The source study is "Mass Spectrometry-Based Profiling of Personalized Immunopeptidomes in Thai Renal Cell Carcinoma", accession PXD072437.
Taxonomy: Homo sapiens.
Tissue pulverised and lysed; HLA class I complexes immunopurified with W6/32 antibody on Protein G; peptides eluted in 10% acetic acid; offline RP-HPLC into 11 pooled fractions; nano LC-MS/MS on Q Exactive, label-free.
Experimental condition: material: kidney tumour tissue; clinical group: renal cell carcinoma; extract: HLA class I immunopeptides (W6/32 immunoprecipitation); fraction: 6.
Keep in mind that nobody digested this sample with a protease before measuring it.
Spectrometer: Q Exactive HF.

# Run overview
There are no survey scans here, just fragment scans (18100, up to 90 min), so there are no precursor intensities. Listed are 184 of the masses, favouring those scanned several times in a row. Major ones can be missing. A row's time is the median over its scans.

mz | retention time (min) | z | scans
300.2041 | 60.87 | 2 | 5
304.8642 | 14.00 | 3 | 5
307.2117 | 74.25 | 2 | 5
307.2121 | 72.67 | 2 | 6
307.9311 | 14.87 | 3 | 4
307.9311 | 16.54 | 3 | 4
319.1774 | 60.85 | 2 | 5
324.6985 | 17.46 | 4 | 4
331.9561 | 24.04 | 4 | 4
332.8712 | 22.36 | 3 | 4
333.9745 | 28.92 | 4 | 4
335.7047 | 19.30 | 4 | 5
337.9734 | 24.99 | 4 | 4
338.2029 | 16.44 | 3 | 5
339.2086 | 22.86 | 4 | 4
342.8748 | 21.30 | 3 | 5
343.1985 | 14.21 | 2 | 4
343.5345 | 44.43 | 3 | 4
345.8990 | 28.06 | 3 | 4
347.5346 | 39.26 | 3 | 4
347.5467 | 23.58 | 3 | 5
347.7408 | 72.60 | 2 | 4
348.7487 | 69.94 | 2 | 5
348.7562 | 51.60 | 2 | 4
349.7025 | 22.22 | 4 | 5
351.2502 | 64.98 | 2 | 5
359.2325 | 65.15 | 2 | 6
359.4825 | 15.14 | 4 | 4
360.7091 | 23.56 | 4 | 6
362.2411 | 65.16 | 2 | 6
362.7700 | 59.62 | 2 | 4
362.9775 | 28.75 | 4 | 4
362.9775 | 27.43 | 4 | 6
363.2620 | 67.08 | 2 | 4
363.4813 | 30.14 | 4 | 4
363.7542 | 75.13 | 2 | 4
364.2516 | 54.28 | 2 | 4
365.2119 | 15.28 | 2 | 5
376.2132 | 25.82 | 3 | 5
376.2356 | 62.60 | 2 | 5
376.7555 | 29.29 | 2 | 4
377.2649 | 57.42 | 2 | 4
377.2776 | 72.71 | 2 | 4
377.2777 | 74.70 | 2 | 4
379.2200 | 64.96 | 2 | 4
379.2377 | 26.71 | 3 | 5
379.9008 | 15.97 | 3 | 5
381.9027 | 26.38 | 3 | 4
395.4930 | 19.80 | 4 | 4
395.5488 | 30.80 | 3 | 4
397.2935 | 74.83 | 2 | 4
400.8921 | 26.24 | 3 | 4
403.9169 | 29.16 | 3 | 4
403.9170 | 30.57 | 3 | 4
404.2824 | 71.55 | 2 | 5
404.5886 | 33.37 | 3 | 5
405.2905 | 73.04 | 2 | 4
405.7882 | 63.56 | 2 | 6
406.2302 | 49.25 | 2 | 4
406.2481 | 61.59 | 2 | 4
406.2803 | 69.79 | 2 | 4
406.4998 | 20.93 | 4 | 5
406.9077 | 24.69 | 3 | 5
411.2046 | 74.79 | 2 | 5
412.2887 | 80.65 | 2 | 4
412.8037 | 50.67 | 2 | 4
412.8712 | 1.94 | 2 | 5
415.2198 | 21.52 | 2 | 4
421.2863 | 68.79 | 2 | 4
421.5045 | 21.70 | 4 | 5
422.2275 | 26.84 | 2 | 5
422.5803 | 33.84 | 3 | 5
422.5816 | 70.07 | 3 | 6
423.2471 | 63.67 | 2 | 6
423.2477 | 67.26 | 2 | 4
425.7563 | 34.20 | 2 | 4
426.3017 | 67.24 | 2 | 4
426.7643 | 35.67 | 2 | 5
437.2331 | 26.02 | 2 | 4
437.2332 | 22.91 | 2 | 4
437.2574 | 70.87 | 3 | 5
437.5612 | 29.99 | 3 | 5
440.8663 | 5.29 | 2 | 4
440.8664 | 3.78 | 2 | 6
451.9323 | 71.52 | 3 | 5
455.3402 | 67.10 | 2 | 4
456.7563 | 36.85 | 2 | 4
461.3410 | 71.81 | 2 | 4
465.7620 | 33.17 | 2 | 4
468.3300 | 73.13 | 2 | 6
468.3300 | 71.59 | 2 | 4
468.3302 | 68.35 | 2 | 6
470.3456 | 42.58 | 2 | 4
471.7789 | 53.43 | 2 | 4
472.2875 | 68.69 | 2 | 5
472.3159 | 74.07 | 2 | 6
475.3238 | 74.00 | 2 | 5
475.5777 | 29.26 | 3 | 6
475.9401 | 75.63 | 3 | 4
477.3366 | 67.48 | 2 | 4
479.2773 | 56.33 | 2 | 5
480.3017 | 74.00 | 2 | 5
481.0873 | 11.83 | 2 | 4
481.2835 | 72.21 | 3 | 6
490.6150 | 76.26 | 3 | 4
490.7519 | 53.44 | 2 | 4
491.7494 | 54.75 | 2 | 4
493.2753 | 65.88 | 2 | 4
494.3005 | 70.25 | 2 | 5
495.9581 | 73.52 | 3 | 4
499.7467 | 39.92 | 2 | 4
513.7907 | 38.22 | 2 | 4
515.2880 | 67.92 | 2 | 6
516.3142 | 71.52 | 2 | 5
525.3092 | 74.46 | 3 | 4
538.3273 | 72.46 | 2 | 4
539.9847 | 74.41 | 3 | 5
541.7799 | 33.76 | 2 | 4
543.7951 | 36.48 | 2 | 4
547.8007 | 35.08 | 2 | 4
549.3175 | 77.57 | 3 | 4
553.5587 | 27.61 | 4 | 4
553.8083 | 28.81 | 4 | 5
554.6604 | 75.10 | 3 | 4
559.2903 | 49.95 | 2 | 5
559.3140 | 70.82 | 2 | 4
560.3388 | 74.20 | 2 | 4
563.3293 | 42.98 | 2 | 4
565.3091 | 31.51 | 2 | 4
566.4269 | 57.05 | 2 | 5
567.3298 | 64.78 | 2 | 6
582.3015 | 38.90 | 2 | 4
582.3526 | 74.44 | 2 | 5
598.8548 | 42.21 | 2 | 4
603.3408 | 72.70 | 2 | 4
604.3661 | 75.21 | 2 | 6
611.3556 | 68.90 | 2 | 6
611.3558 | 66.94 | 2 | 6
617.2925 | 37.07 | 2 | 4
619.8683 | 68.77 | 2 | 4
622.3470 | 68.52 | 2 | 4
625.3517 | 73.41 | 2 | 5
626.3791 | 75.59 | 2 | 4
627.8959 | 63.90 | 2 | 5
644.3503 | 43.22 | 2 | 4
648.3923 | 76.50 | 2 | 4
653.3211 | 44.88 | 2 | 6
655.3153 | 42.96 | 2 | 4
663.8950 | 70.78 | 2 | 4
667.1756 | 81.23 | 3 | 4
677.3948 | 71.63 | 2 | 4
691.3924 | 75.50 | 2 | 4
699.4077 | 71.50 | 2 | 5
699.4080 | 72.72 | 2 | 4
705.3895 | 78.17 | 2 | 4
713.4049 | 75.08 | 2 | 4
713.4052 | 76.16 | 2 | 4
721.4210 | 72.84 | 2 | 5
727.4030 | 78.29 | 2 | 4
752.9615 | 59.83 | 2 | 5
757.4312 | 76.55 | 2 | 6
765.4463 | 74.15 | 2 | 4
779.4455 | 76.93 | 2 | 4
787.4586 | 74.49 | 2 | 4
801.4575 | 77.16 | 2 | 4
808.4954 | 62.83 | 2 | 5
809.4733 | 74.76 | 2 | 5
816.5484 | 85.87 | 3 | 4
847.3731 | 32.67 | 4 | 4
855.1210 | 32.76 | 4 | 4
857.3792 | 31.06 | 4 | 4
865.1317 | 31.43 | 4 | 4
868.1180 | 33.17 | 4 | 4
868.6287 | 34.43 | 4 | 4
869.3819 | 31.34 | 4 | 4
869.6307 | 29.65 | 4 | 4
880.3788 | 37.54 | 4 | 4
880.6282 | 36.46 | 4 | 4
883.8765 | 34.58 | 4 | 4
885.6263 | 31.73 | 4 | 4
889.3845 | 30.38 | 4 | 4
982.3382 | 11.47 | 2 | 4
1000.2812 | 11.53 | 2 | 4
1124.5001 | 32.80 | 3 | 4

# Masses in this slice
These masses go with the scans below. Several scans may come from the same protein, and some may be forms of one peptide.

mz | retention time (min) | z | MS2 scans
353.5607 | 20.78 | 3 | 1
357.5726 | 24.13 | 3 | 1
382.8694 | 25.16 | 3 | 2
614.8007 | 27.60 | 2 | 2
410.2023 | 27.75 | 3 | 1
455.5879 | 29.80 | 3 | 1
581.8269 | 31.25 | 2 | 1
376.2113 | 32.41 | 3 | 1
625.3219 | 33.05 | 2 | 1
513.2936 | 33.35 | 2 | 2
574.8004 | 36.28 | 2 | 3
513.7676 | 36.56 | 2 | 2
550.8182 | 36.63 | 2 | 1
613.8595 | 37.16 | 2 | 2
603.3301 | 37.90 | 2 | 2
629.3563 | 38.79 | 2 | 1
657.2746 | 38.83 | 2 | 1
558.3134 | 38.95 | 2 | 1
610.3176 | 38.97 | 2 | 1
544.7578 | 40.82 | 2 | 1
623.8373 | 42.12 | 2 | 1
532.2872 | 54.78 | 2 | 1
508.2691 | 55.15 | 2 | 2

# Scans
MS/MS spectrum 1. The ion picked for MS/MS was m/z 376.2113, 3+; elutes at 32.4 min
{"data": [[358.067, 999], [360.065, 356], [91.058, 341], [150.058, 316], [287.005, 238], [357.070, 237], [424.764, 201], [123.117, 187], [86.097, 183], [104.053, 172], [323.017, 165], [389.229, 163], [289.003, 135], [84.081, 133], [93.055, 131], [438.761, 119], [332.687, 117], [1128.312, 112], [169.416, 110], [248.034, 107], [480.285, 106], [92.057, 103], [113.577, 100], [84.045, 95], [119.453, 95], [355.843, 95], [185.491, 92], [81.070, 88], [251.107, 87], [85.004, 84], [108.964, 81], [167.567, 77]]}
Sequences that fit: {"RRFFGLVTM": 0.90}
From: Regulator of G-protein signaling 12 (RGS12, O14924)
What each peak is: 150.058 (y1), 86.097 (imm(L/I)), 104.053 (imm(M)), 389.229 (b6^2), 438.761 (b7^2), 332.687 (b5^2), 480.285 (b8-H2O^2), 251.107 (y2)

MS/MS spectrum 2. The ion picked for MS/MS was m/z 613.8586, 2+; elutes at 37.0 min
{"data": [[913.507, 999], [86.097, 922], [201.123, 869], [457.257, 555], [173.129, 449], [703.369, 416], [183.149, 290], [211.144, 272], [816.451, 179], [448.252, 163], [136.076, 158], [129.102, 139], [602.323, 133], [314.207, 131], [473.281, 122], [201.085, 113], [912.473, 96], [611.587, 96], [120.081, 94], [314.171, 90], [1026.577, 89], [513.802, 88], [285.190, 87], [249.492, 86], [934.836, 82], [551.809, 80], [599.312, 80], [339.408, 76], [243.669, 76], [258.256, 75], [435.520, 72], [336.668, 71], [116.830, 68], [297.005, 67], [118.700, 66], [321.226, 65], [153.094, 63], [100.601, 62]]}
Sequences that fit: {"SLLPLTEANLR": 0.99}
From: Shiftless antiviral inhibitor of ribosomal frameshifting protein (SHFL, Q9NUL5)
What each peak is: 913.507 (y8), 86.097 (imm(L/I)), 201.123 (b2), 457.257 (y8^2), 173.129 (a2), 703.369 (y6), 183.149 (int(LP-CO)), 211.144 (int(LP)), 816.451 (y7), 448.252 (y8-H2O^2), 602.323 (y5), 314.207 (b3), 473.281 (y4), 201.085 (int(EA)), 1026.577 (y9), 513.802 (y9^2)

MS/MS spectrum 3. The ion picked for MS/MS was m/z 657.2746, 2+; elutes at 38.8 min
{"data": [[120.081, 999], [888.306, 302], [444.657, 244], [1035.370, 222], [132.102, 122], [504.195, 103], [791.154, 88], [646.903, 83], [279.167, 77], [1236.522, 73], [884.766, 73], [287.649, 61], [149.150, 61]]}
Sequences that fit: {"[Gln->pyro-Glu]-QEHHEEDFFL": 0.90}
From: Gamma-aminobutyric acid receptor-associated protein (GABARAP, O95166)
What each peak is: 120.081 (imm(F)), 888.306 (b7), 444.657 (b7^2), 1035.370 (b8), 132.102 (y1), 279.167 (y2)

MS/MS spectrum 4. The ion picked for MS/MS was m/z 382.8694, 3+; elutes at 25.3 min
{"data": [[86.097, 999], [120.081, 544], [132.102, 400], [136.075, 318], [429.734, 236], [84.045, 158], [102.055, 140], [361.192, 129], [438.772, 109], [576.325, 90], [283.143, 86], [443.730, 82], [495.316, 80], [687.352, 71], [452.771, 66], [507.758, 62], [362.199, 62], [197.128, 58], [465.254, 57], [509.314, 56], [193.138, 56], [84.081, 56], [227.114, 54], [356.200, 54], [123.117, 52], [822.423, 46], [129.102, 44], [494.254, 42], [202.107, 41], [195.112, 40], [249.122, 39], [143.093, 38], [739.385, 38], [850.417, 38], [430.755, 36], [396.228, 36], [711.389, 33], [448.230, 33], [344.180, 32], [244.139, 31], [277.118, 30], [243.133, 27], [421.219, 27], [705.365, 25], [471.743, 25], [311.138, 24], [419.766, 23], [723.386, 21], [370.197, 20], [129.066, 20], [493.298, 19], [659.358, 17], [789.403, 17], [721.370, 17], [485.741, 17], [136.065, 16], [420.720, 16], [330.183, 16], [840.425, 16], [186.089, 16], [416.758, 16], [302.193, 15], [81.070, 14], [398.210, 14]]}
Sequences that fit: {"SRFGKYFEI": 0.99}
From: Unconventional myosin-Ie (MYO1E, Q12965) (or a close relative)
What each peak is: 86.097 (imm(L/I)), 120.081 (imm(F)), 132.102 (y1), 136.075 (imm(Y)), 84.045 (imm(E-H2O)), 102.055 (imm(E)), 361.192 (b6-H2O^2), 576.325 (b5), 283.143 (int(YF-CO)), 443.730 (b7^2), 84.081 (imm(K-NH3)), 227.114 (b2-NH3), 249.122 (int(FE-CO)), 739.385 (b6), 711.389 (a6), 448.230 (b4), 244.139 (b2), 277.118 (int(FE)), 243.133 (y2-H2O), 311.138 (int(YF)), 370.197 (b6^2), 721.370 (b6-H2O)

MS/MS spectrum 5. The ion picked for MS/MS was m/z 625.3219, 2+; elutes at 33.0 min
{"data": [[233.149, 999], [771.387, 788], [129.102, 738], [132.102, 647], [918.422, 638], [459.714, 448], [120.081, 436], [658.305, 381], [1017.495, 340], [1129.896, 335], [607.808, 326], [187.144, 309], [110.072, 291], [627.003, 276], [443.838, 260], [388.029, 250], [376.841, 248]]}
Sequences that fit: {"KEAVDDIM[Oxidation]VTL": 0.99}
From: Talin-2 (TLN2, Q9Y4G6)
What each peak is: 233.149 (y2), 771.387 (b7), 132.102 (y1), 918.422 (b8), 459.714 (b8^2), 658.305 (b6), 1017.495 (b9)

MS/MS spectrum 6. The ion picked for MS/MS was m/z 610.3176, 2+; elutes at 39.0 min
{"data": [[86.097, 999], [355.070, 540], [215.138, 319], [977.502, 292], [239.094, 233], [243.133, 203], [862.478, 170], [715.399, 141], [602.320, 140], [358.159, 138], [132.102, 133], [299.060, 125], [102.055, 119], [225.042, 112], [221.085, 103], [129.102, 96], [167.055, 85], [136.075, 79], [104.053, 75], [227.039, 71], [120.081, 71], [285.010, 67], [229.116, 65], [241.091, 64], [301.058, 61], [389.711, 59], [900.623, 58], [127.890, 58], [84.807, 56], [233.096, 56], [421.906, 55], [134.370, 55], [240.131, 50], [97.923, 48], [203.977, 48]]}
Sequences that fit: {"LEDFIENARL": 0.99}
From: Eukaryotic translation initiation factor 3 subunit E (EIF3E, P60228)
What each peak is: 86.097 (imm(L/I)), 215.138 (a2), 977.502 (y8), 243.133 (b2), 862.478 (y7), 602.320 (y5), 358.159 (b3), 132.102 (y1), 102.055 (imm(E)), 120.081 (imm(F))

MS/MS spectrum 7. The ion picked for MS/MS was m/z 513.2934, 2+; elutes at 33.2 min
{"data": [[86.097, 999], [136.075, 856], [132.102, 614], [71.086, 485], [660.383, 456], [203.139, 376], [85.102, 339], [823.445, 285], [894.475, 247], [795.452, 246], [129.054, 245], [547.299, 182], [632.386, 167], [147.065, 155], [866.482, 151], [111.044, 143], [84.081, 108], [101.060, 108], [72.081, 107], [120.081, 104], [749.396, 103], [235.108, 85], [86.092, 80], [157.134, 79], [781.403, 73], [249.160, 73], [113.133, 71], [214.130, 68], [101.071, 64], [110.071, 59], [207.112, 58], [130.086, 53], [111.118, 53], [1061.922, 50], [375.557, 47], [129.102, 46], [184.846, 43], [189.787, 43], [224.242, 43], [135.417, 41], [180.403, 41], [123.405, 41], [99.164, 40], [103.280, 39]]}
Sequences that fit: {"GRIGYIYAL": 0.99}
From: Glutathione S-transferase LANCL1 (LANCL1, O43813)
What each peak is: 86.097 (imm(L/I)), 136.075 (imm(Y)), 132.102 (y1), 660.383 (b6), 203.139 (y2), 823.445 (b7), 894.475 (b8), 795.452 (a7), 547.299 (b5), 632.386 (a6), 866.482 (a8), 235.108 (int(YA)), 214.130 (b2), 207.112 (int(YA-CO))

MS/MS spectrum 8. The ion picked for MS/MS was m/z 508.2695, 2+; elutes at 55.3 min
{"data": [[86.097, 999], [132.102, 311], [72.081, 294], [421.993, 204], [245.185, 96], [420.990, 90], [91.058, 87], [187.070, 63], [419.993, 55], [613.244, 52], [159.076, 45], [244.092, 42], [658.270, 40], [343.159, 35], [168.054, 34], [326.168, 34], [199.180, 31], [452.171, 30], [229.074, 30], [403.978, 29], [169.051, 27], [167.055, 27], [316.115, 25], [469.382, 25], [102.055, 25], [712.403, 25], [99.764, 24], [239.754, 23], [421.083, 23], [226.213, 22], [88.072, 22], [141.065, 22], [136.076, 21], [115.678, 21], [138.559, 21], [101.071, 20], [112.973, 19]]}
Sequences that fit: {"GEENDIILL": 0.98}
From: NFX1-type zinc finger-containing protein 1 (ZNFX1, Q9P2E3)
What each peak is: 86.097 (imm(L/I)), 132.102 (y1), 245.185 (y2), 187.070 (b2), 159.076 (a2), 244.092 (int(EN)), 658.270 (b6), 343.159 (int(NDI)), 316.115 (b3), 102.055 (imm(E))

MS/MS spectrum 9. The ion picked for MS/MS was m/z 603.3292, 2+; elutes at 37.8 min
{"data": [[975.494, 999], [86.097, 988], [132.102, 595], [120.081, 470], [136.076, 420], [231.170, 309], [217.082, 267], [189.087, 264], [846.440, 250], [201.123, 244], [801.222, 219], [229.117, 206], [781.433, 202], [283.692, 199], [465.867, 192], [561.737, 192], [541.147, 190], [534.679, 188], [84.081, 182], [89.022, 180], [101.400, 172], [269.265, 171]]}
Sequences that fit: {"SEFQRVVEVL": 0.90}
From: ER degradation-enhancing alpha-mannosidase-like protein 2 (EDEM2, Q9BV94)
What each peak is: 975.494 (b8), 86.097 (imm(L/I)), 132.102 (y1), 120.081 (imm(F)), 231.170 (y2), 217.082 (b2), 189.087 (a2), 846.440 (b7), 201.123 (int(VE-CO)), 229.117 (int(VE))

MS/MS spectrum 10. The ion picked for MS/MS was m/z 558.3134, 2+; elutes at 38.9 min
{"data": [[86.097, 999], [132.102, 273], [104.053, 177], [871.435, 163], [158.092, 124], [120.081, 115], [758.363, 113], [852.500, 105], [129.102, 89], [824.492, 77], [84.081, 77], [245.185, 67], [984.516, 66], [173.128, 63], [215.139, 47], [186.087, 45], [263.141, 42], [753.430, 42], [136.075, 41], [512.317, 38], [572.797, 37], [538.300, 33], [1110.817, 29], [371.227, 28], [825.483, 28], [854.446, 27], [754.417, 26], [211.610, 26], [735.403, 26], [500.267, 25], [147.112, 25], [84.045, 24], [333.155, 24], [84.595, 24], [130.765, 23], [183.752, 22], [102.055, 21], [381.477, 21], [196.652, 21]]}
Sequences that fit: {"KELEEELLL": 0.99}
From: Breast cancer anti-estrogen resistance protein 3 (BCAR3, O75815)
What each peak is: 86.097 (imm(L/I)), 132.102 (y1), 871.435 (b7), 758.363 (b6), 84.081 (imm(K-NH3)), 245.185 (y2), 984.516 (b8), 371.227 (b3), 500.267 (b4), 84.045 (imm(E-H2O)), 102.055 (imm(E))

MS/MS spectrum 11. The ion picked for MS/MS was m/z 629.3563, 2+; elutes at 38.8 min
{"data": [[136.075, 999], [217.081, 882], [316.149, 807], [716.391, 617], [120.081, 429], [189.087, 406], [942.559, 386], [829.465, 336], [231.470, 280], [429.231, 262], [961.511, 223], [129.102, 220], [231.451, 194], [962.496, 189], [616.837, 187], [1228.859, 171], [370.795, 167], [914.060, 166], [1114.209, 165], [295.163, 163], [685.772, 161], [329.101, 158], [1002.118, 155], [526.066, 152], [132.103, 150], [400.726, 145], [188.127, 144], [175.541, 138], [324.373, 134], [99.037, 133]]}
Sequences that fit: {"SEVLIGNLGDKL": 0.90}
From: Exocyst complex component 4 (EXOC4, Q96A65)
What each peak is: 217.081 (b2), 316.149 (b3), 716.391 (y7), 189.087 (a2), 942.559 (y9), 829.465 (y8), 429.231 (b4), 132.103 (y1)

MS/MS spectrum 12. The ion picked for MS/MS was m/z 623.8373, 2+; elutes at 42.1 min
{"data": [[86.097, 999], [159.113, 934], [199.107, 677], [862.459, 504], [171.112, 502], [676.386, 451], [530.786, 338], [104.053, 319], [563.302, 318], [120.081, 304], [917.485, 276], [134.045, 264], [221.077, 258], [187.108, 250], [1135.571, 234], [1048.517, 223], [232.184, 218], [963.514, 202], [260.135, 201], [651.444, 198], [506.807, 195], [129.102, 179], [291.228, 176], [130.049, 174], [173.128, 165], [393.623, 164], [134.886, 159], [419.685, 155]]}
Sequences that fit: {"SVPTWLKLTSD": 0.99}
From: Small ribosomal subunit protein uS15 (RPS13, P62277)
What each peak is: 86.097 (imm(L/I)), 159.113 (a2), 199.107 (int(PT)), 862.459 (y7), 171.112 (int(PT-CO)), 676.386 (y6), 530.786 (y9^2), 563.302 (y5), 134.045 (y1), 221.077 (y2), 187.108 (b2), 963.514 (y8)

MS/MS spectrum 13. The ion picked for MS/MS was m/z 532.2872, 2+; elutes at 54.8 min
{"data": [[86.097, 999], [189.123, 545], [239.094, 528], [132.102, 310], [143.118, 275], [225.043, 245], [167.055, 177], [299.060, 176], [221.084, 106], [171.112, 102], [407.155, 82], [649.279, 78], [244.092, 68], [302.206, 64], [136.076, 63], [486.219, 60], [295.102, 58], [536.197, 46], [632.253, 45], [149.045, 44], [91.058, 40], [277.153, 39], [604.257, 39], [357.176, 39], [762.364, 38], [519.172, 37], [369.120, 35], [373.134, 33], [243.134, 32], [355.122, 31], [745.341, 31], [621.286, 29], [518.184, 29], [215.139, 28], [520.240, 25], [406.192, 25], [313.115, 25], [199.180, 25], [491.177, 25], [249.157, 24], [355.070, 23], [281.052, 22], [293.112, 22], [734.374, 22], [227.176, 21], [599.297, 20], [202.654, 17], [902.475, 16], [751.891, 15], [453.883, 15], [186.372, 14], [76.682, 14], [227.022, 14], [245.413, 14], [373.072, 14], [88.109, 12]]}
Sequences that fit: {"IENEYIIGL": 0.90, "ENEYIIGLL": 0.05}
From: F-box/LRR-repeat protein 5 (FBXL5, Q9UKA1)
What each peak is (best match): 86.097 (imm(L/I)), 189.123 (y2), 132.102 (y1), 171.112 (y2-H2O), 407.155 (int(NEY)), 649.279 (b5), 244.092 (int(EN)), 302.206 (y3), 136.076 (imm(Y)), 486.219 (b4), 536.197 (int(ENEY)), 632.253 (b5-NH3), 277.153 (int(YI)), 357.176 (b3), 762.364 (b6), 373.134 (int(ENE)), 243.134 (b2), 355.122 (int(ENE-H2O)), 745.341 (b6-NH3), 621.286 (a5), 215.139 (a2), 520.240 (int(NEYI)), 199.180 (int(II-CO)), 249.157 (int(YI-CO)), 293.112 (int(EY)), 734.374 (a6), 227.176 (int(II))

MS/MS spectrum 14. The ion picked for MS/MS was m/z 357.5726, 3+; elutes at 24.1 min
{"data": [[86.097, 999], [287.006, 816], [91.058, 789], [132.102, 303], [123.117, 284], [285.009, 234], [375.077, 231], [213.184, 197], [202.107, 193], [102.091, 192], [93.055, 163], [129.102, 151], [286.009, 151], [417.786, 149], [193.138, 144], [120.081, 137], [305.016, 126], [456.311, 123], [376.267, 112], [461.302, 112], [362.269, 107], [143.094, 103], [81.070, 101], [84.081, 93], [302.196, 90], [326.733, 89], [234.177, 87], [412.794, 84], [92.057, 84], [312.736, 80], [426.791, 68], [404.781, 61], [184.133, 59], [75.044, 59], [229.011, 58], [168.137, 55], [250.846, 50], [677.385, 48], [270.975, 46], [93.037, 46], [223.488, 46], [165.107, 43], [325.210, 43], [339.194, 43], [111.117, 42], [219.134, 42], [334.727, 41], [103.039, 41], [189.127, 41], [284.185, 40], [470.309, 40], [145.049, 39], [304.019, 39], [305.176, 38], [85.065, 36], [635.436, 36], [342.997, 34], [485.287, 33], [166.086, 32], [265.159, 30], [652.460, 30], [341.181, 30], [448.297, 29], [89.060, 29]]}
Sequences that fit: {"RRLLLVTSL": 0.95}
From: Proline-rich acidic protein 1 (PRAP1, Q96NZ9)
What each peak is: 86.097 (imm(L/I)), 132.102 (y1), 417.786 (b7-H2O^2), 376.267 (b6^2), 461.302 (b8-H2O^2), 326.733 (b5^2), 426.791 (b7^2), 219.134 (y2), 470.309 (b8^2), 635.436 (b5-NH3), 652.460 (b5)

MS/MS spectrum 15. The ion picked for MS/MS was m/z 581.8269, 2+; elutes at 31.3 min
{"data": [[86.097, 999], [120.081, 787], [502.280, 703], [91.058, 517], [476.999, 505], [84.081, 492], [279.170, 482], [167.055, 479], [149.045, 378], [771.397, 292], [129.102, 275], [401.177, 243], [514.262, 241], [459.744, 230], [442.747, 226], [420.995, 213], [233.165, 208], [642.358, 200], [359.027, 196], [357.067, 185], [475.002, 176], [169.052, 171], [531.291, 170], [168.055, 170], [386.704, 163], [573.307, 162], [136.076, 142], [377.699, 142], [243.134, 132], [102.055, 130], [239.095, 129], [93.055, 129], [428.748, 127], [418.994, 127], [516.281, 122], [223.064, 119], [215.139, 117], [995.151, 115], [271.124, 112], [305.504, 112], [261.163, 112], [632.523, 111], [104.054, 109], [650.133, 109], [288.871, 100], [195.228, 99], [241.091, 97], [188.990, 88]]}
Sequences that fit: {"REDIKELFL": 0.99}
From: Lymphocyte antigen 86 (LY86, O95711)
What each peak is: 86.097 (imm(L/I)), 120.081 (imm(F)), 84.081 (imm(K-NH3)), 279.170 (y2), 771.397 (b6), 401.177 (b3), 514.262 (b4), 442.747 (b7^2), 642.358 (b5), 573.307 (parent-NH3^2), 102.055 (imm(E)), 516.281 (b8^2)

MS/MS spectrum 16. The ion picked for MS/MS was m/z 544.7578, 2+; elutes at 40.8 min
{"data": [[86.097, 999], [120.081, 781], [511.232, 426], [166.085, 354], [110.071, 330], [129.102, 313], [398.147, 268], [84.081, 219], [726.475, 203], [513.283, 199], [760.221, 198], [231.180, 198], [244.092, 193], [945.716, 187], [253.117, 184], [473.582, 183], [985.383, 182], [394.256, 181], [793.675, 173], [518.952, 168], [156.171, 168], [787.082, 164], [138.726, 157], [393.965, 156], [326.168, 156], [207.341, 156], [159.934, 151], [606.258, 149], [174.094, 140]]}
Sequences that fit: {"HEMIPLDSF": 0.98}
From: Probable E3 ubiquitin-protein ligase HERC1 (HERC1, Q15751)
What each peak is: 86.097 (imm(L/I)), 120.081 (imm(F)), 511.232 (b4), 166.085 (y1), 110.071 (imm(H)), 398.147 (b3), 253.117 (y2)

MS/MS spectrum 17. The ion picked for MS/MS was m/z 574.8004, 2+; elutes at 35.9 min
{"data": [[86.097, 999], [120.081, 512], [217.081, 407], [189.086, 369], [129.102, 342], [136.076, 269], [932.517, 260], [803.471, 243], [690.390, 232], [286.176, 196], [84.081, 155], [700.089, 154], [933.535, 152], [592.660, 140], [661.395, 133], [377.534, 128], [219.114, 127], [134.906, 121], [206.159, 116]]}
Sequences that fit: {"SEELTRFPGL": 0.90}
From: Uncharacterized protein C1orf198 (C1orf198, Q9H425)
What each peak is: 86.097 (imm(L/I)), 120.081 (imm(F)), 217.081 (b2), 189.086 (a2), 932.517 (y8), 803.471 (y7), 690.390 (y6), 286.176 (y3)

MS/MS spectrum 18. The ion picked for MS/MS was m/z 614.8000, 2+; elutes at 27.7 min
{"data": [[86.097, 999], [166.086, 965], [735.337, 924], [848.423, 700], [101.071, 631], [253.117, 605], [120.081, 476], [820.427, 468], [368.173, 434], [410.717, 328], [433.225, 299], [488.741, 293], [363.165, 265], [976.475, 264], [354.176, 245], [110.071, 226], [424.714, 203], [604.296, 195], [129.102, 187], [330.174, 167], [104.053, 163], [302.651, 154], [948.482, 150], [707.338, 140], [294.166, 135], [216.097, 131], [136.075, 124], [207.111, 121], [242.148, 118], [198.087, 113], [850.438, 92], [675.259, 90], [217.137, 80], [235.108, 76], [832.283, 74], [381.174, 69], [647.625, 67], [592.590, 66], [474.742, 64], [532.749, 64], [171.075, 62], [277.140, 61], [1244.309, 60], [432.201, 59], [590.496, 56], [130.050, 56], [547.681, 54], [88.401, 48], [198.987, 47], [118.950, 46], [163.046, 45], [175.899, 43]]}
Sequences that fit: {"HRFYMIQSF": 0.99}
From: Cyclin-T1 (CCNT1, O60563)
What each peak is: 86.097 (imm(L/I)), 166.086 (y1), 735.337 (b5), 848.423 (b6), 101.071 (imm(Q)), 253.117 (y2), 120.081 (imm(F)), 820.427 (a6), 368.173 (b5^2), 488.741 (b7^2), 363.165 (y3-H2O), 976.475 (b7), 110.071 (imm(H)), 424.714 (b6^2), 604.296 (b4), 104.053 (imm(M)), 302.651 (b4^2), 948.482 (a7), 707.338 (a5), 294.166 (b2), 216.097 (int(QS)), 136.075 (imm(Y)), 242.148 (int(IQ)), 198.087 (int(QS-H2O)), 235.108 (y2-H2O), 381.174 (y3), 277.140 (b2-NH3)

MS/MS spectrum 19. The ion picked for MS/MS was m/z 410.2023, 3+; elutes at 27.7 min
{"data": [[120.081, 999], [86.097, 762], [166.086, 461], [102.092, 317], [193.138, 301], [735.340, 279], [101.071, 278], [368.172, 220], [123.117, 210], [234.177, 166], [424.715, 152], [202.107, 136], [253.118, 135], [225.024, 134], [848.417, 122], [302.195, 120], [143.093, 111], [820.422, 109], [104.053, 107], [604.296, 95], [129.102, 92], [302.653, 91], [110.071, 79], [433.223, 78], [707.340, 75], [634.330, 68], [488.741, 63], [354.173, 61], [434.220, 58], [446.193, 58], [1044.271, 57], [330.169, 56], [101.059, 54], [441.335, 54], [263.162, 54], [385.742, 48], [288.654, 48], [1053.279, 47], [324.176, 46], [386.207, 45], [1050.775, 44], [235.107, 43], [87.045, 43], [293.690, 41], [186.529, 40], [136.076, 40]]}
The same neutral mass as scan 18, in a different charge state and at about the same time. The peaks in common include scan 18's b4^2, b5, b5^2, b6, b6^2, b7^2, y1 and y2.
Sequences that fit: {"HRFYMIQSF": 0.99}
From: Cyclin-T1 (CCNT1, O60563)
What each peak is: 120.081 (imm(F)), 86.097 (imm(L/I)), 166.086 (y1), 735.340 (b5), 101.071 (imm(Q)), 368.172 (b5^2), 424.715 (b6^2), 253.118 (y2), 848.417 (b6), 820.422 (a6), 104.053 (imm(M)), 604.296 (b4), 302.653 (b4^2), 110.071 (imm(H)), 707.340 (a5), 488.741 (b7^2), 235.107 (y2-H2O), 136.076 (imm(Y))

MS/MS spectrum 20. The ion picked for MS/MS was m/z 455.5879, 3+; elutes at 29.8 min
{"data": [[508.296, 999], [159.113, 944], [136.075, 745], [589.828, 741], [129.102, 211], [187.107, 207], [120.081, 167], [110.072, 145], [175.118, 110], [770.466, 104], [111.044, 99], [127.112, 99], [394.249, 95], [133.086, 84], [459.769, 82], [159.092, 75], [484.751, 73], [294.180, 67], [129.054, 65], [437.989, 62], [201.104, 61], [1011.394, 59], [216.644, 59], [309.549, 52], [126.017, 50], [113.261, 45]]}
Sequences that fit: {"SVYPMPRVIFR": 0.99}
From: Nuclear cap-binding protein subunit 1 (NCBP1, Q09161)
What each peak is: 508.296 (y8^2), 159.113 (a2), 136.075 (imm(Y)), 589.828 (y9^2), 187.107 (b2), 120.081 (imm(F)), 175.118 (y1), 770.466 (y6-NH3), 394.249 (y6^2), 459.769 (y7^2)

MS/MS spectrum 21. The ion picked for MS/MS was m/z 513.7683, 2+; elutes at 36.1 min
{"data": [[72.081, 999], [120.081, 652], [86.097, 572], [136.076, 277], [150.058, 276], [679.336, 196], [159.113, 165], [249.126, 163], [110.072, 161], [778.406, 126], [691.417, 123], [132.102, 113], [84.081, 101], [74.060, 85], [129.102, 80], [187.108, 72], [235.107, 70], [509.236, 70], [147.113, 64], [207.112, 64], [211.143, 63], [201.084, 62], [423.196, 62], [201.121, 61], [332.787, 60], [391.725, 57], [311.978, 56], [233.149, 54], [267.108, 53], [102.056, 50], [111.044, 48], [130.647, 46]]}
Sequences that fit: {"HELELGVVM": 0.99}
From: Oxaloacetate tautomerase FAHD1, mitochondrial (FAHD1, Q6P587)
What each peak is: 72.081 (imm(V)), 86.097 (imm(L/I)), 150.058 (y1), 679.336 (b6), 249.126 (y2), 110.072 (imm(H)), 778.406 (b7), 509.236 (b4), 267.108 (b2)

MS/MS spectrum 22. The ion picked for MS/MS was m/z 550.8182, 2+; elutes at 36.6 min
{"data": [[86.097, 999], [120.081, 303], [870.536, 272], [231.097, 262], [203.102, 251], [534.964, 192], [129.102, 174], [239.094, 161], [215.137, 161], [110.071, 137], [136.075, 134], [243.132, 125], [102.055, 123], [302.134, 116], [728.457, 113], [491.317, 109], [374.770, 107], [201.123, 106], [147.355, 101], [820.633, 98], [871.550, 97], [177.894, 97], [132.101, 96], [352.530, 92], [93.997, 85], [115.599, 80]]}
Sequences that fit: {"TEAALVRDIL": 0.90}
From: Gamma-tubulin complex component 3 (TUBGCP3, Q96CW5)
What each peak is: 86.097 (imm(L/I)), 870.536 (y8), 231.097 (b2), 203.102 (a2), 102.055 (imm(E)), 302.134 (b3), 728.457 (y6), 132.101 (y1)

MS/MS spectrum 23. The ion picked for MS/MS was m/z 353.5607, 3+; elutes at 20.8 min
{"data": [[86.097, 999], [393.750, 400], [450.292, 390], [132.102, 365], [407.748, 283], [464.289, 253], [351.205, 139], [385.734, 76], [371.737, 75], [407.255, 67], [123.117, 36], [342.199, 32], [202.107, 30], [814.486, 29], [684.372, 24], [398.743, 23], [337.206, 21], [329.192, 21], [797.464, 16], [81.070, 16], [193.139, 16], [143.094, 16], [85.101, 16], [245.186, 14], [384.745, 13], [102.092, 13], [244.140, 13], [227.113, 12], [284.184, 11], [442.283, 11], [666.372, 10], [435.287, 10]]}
Sequences that fit: {"SRSRITLLL": 0.60, "RSRTSILII": 0.40}
From: E3 ubiquitin-protein ligase HECW2 (HECW2, Q9P2P5), if the peptide is right
What each peak is (best match): 86.097 (imm(L/I)), 132.102 (y1), 407.748 (b7^2), 464.289 (b8^2), 351.205 (b6^2), 342.199 (b6-H2O^2), 814.486 (b7), 684.372 (b6-NH3), 398.743 (b7-H2O^2), 797.464 (b7-NH3), 245.186 (y2), 244.140 (b2), 227.113 (b2-NH3)

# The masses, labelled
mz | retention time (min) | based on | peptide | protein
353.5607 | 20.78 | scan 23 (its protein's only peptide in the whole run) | SRSRITLLL (uncertain) | HECW2, if the peptide is right (rests on one peptide)
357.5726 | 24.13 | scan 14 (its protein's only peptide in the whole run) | RRLLLVTSL | PRAP1 (rests on one peptide)
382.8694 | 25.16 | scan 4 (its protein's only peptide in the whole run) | SRFGKYFEI | MYO1E (or a close relative) (rests on one peptide)
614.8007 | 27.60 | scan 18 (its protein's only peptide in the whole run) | HRFYMIQSF | CCNT1 (rests on one peptide)
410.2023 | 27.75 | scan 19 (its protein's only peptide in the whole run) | HRFYMIQSF | CCNT1 (rests on one peptide)
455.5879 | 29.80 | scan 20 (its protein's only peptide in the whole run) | SVYPMPRVIFR | NCBP1 (rests on one peptide)
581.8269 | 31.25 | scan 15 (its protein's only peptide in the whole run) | REDIKELFL | LY86 (rests on one peptide)
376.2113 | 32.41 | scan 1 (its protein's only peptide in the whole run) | RRFFGLVTM | RGS12 (rests on one peptide)
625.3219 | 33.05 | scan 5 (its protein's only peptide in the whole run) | KEAVDDIM[Oxidation]VTL | TLN2 (rests on one peptide)
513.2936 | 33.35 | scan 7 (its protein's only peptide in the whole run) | GRIGYIYAL | LANCL1 (rests on one peptide)
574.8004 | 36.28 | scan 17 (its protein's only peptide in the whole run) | SEELTRFPGL | C1orf198 (rests on one peptide)
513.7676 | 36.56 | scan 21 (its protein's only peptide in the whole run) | HELELGVVM | FAHD1 (rests on one peptide)
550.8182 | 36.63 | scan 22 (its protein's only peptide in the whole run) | TEAALVRDIL | TUBGCP3 (rests on one peptide)
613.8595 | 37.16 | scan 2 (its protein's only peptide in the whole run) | SLLPLTEANLR | SHFL (rests on one peptide)
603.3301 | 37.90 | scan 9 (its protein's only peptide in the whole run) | SEFQRVVEVL | EDEM2 (rests on one peptide)
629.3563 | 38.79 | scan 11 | SEVLIGNLGDKL | EXOC4
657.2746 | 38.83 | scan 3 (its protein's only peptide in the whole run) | [Gln->pyro-Glu]-QEHHEEDFFL | GABARAP (rests on one peptide)
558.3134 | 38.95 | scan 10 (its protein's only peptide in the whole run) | KELEEELLL | BCAR3 (rests on one peptide)
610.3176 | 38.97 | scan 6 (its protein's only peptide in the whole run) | LEDFIENARL | EIF3E (rests on one peptide)
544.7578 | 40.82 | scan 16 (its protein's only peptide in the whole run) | HEMIPLDSF | HERC1 (rests on one peptide)
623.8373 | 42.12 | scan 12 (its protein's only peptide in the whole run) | SVPTWLKLTSD | RPS13 (rests on one peptide)
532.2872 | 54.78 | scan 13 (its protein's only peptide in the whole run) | IENEYIIGL | FBXL5 (rests on one peptide)
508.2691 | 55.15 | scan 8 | GEENDIILL | ZNFX1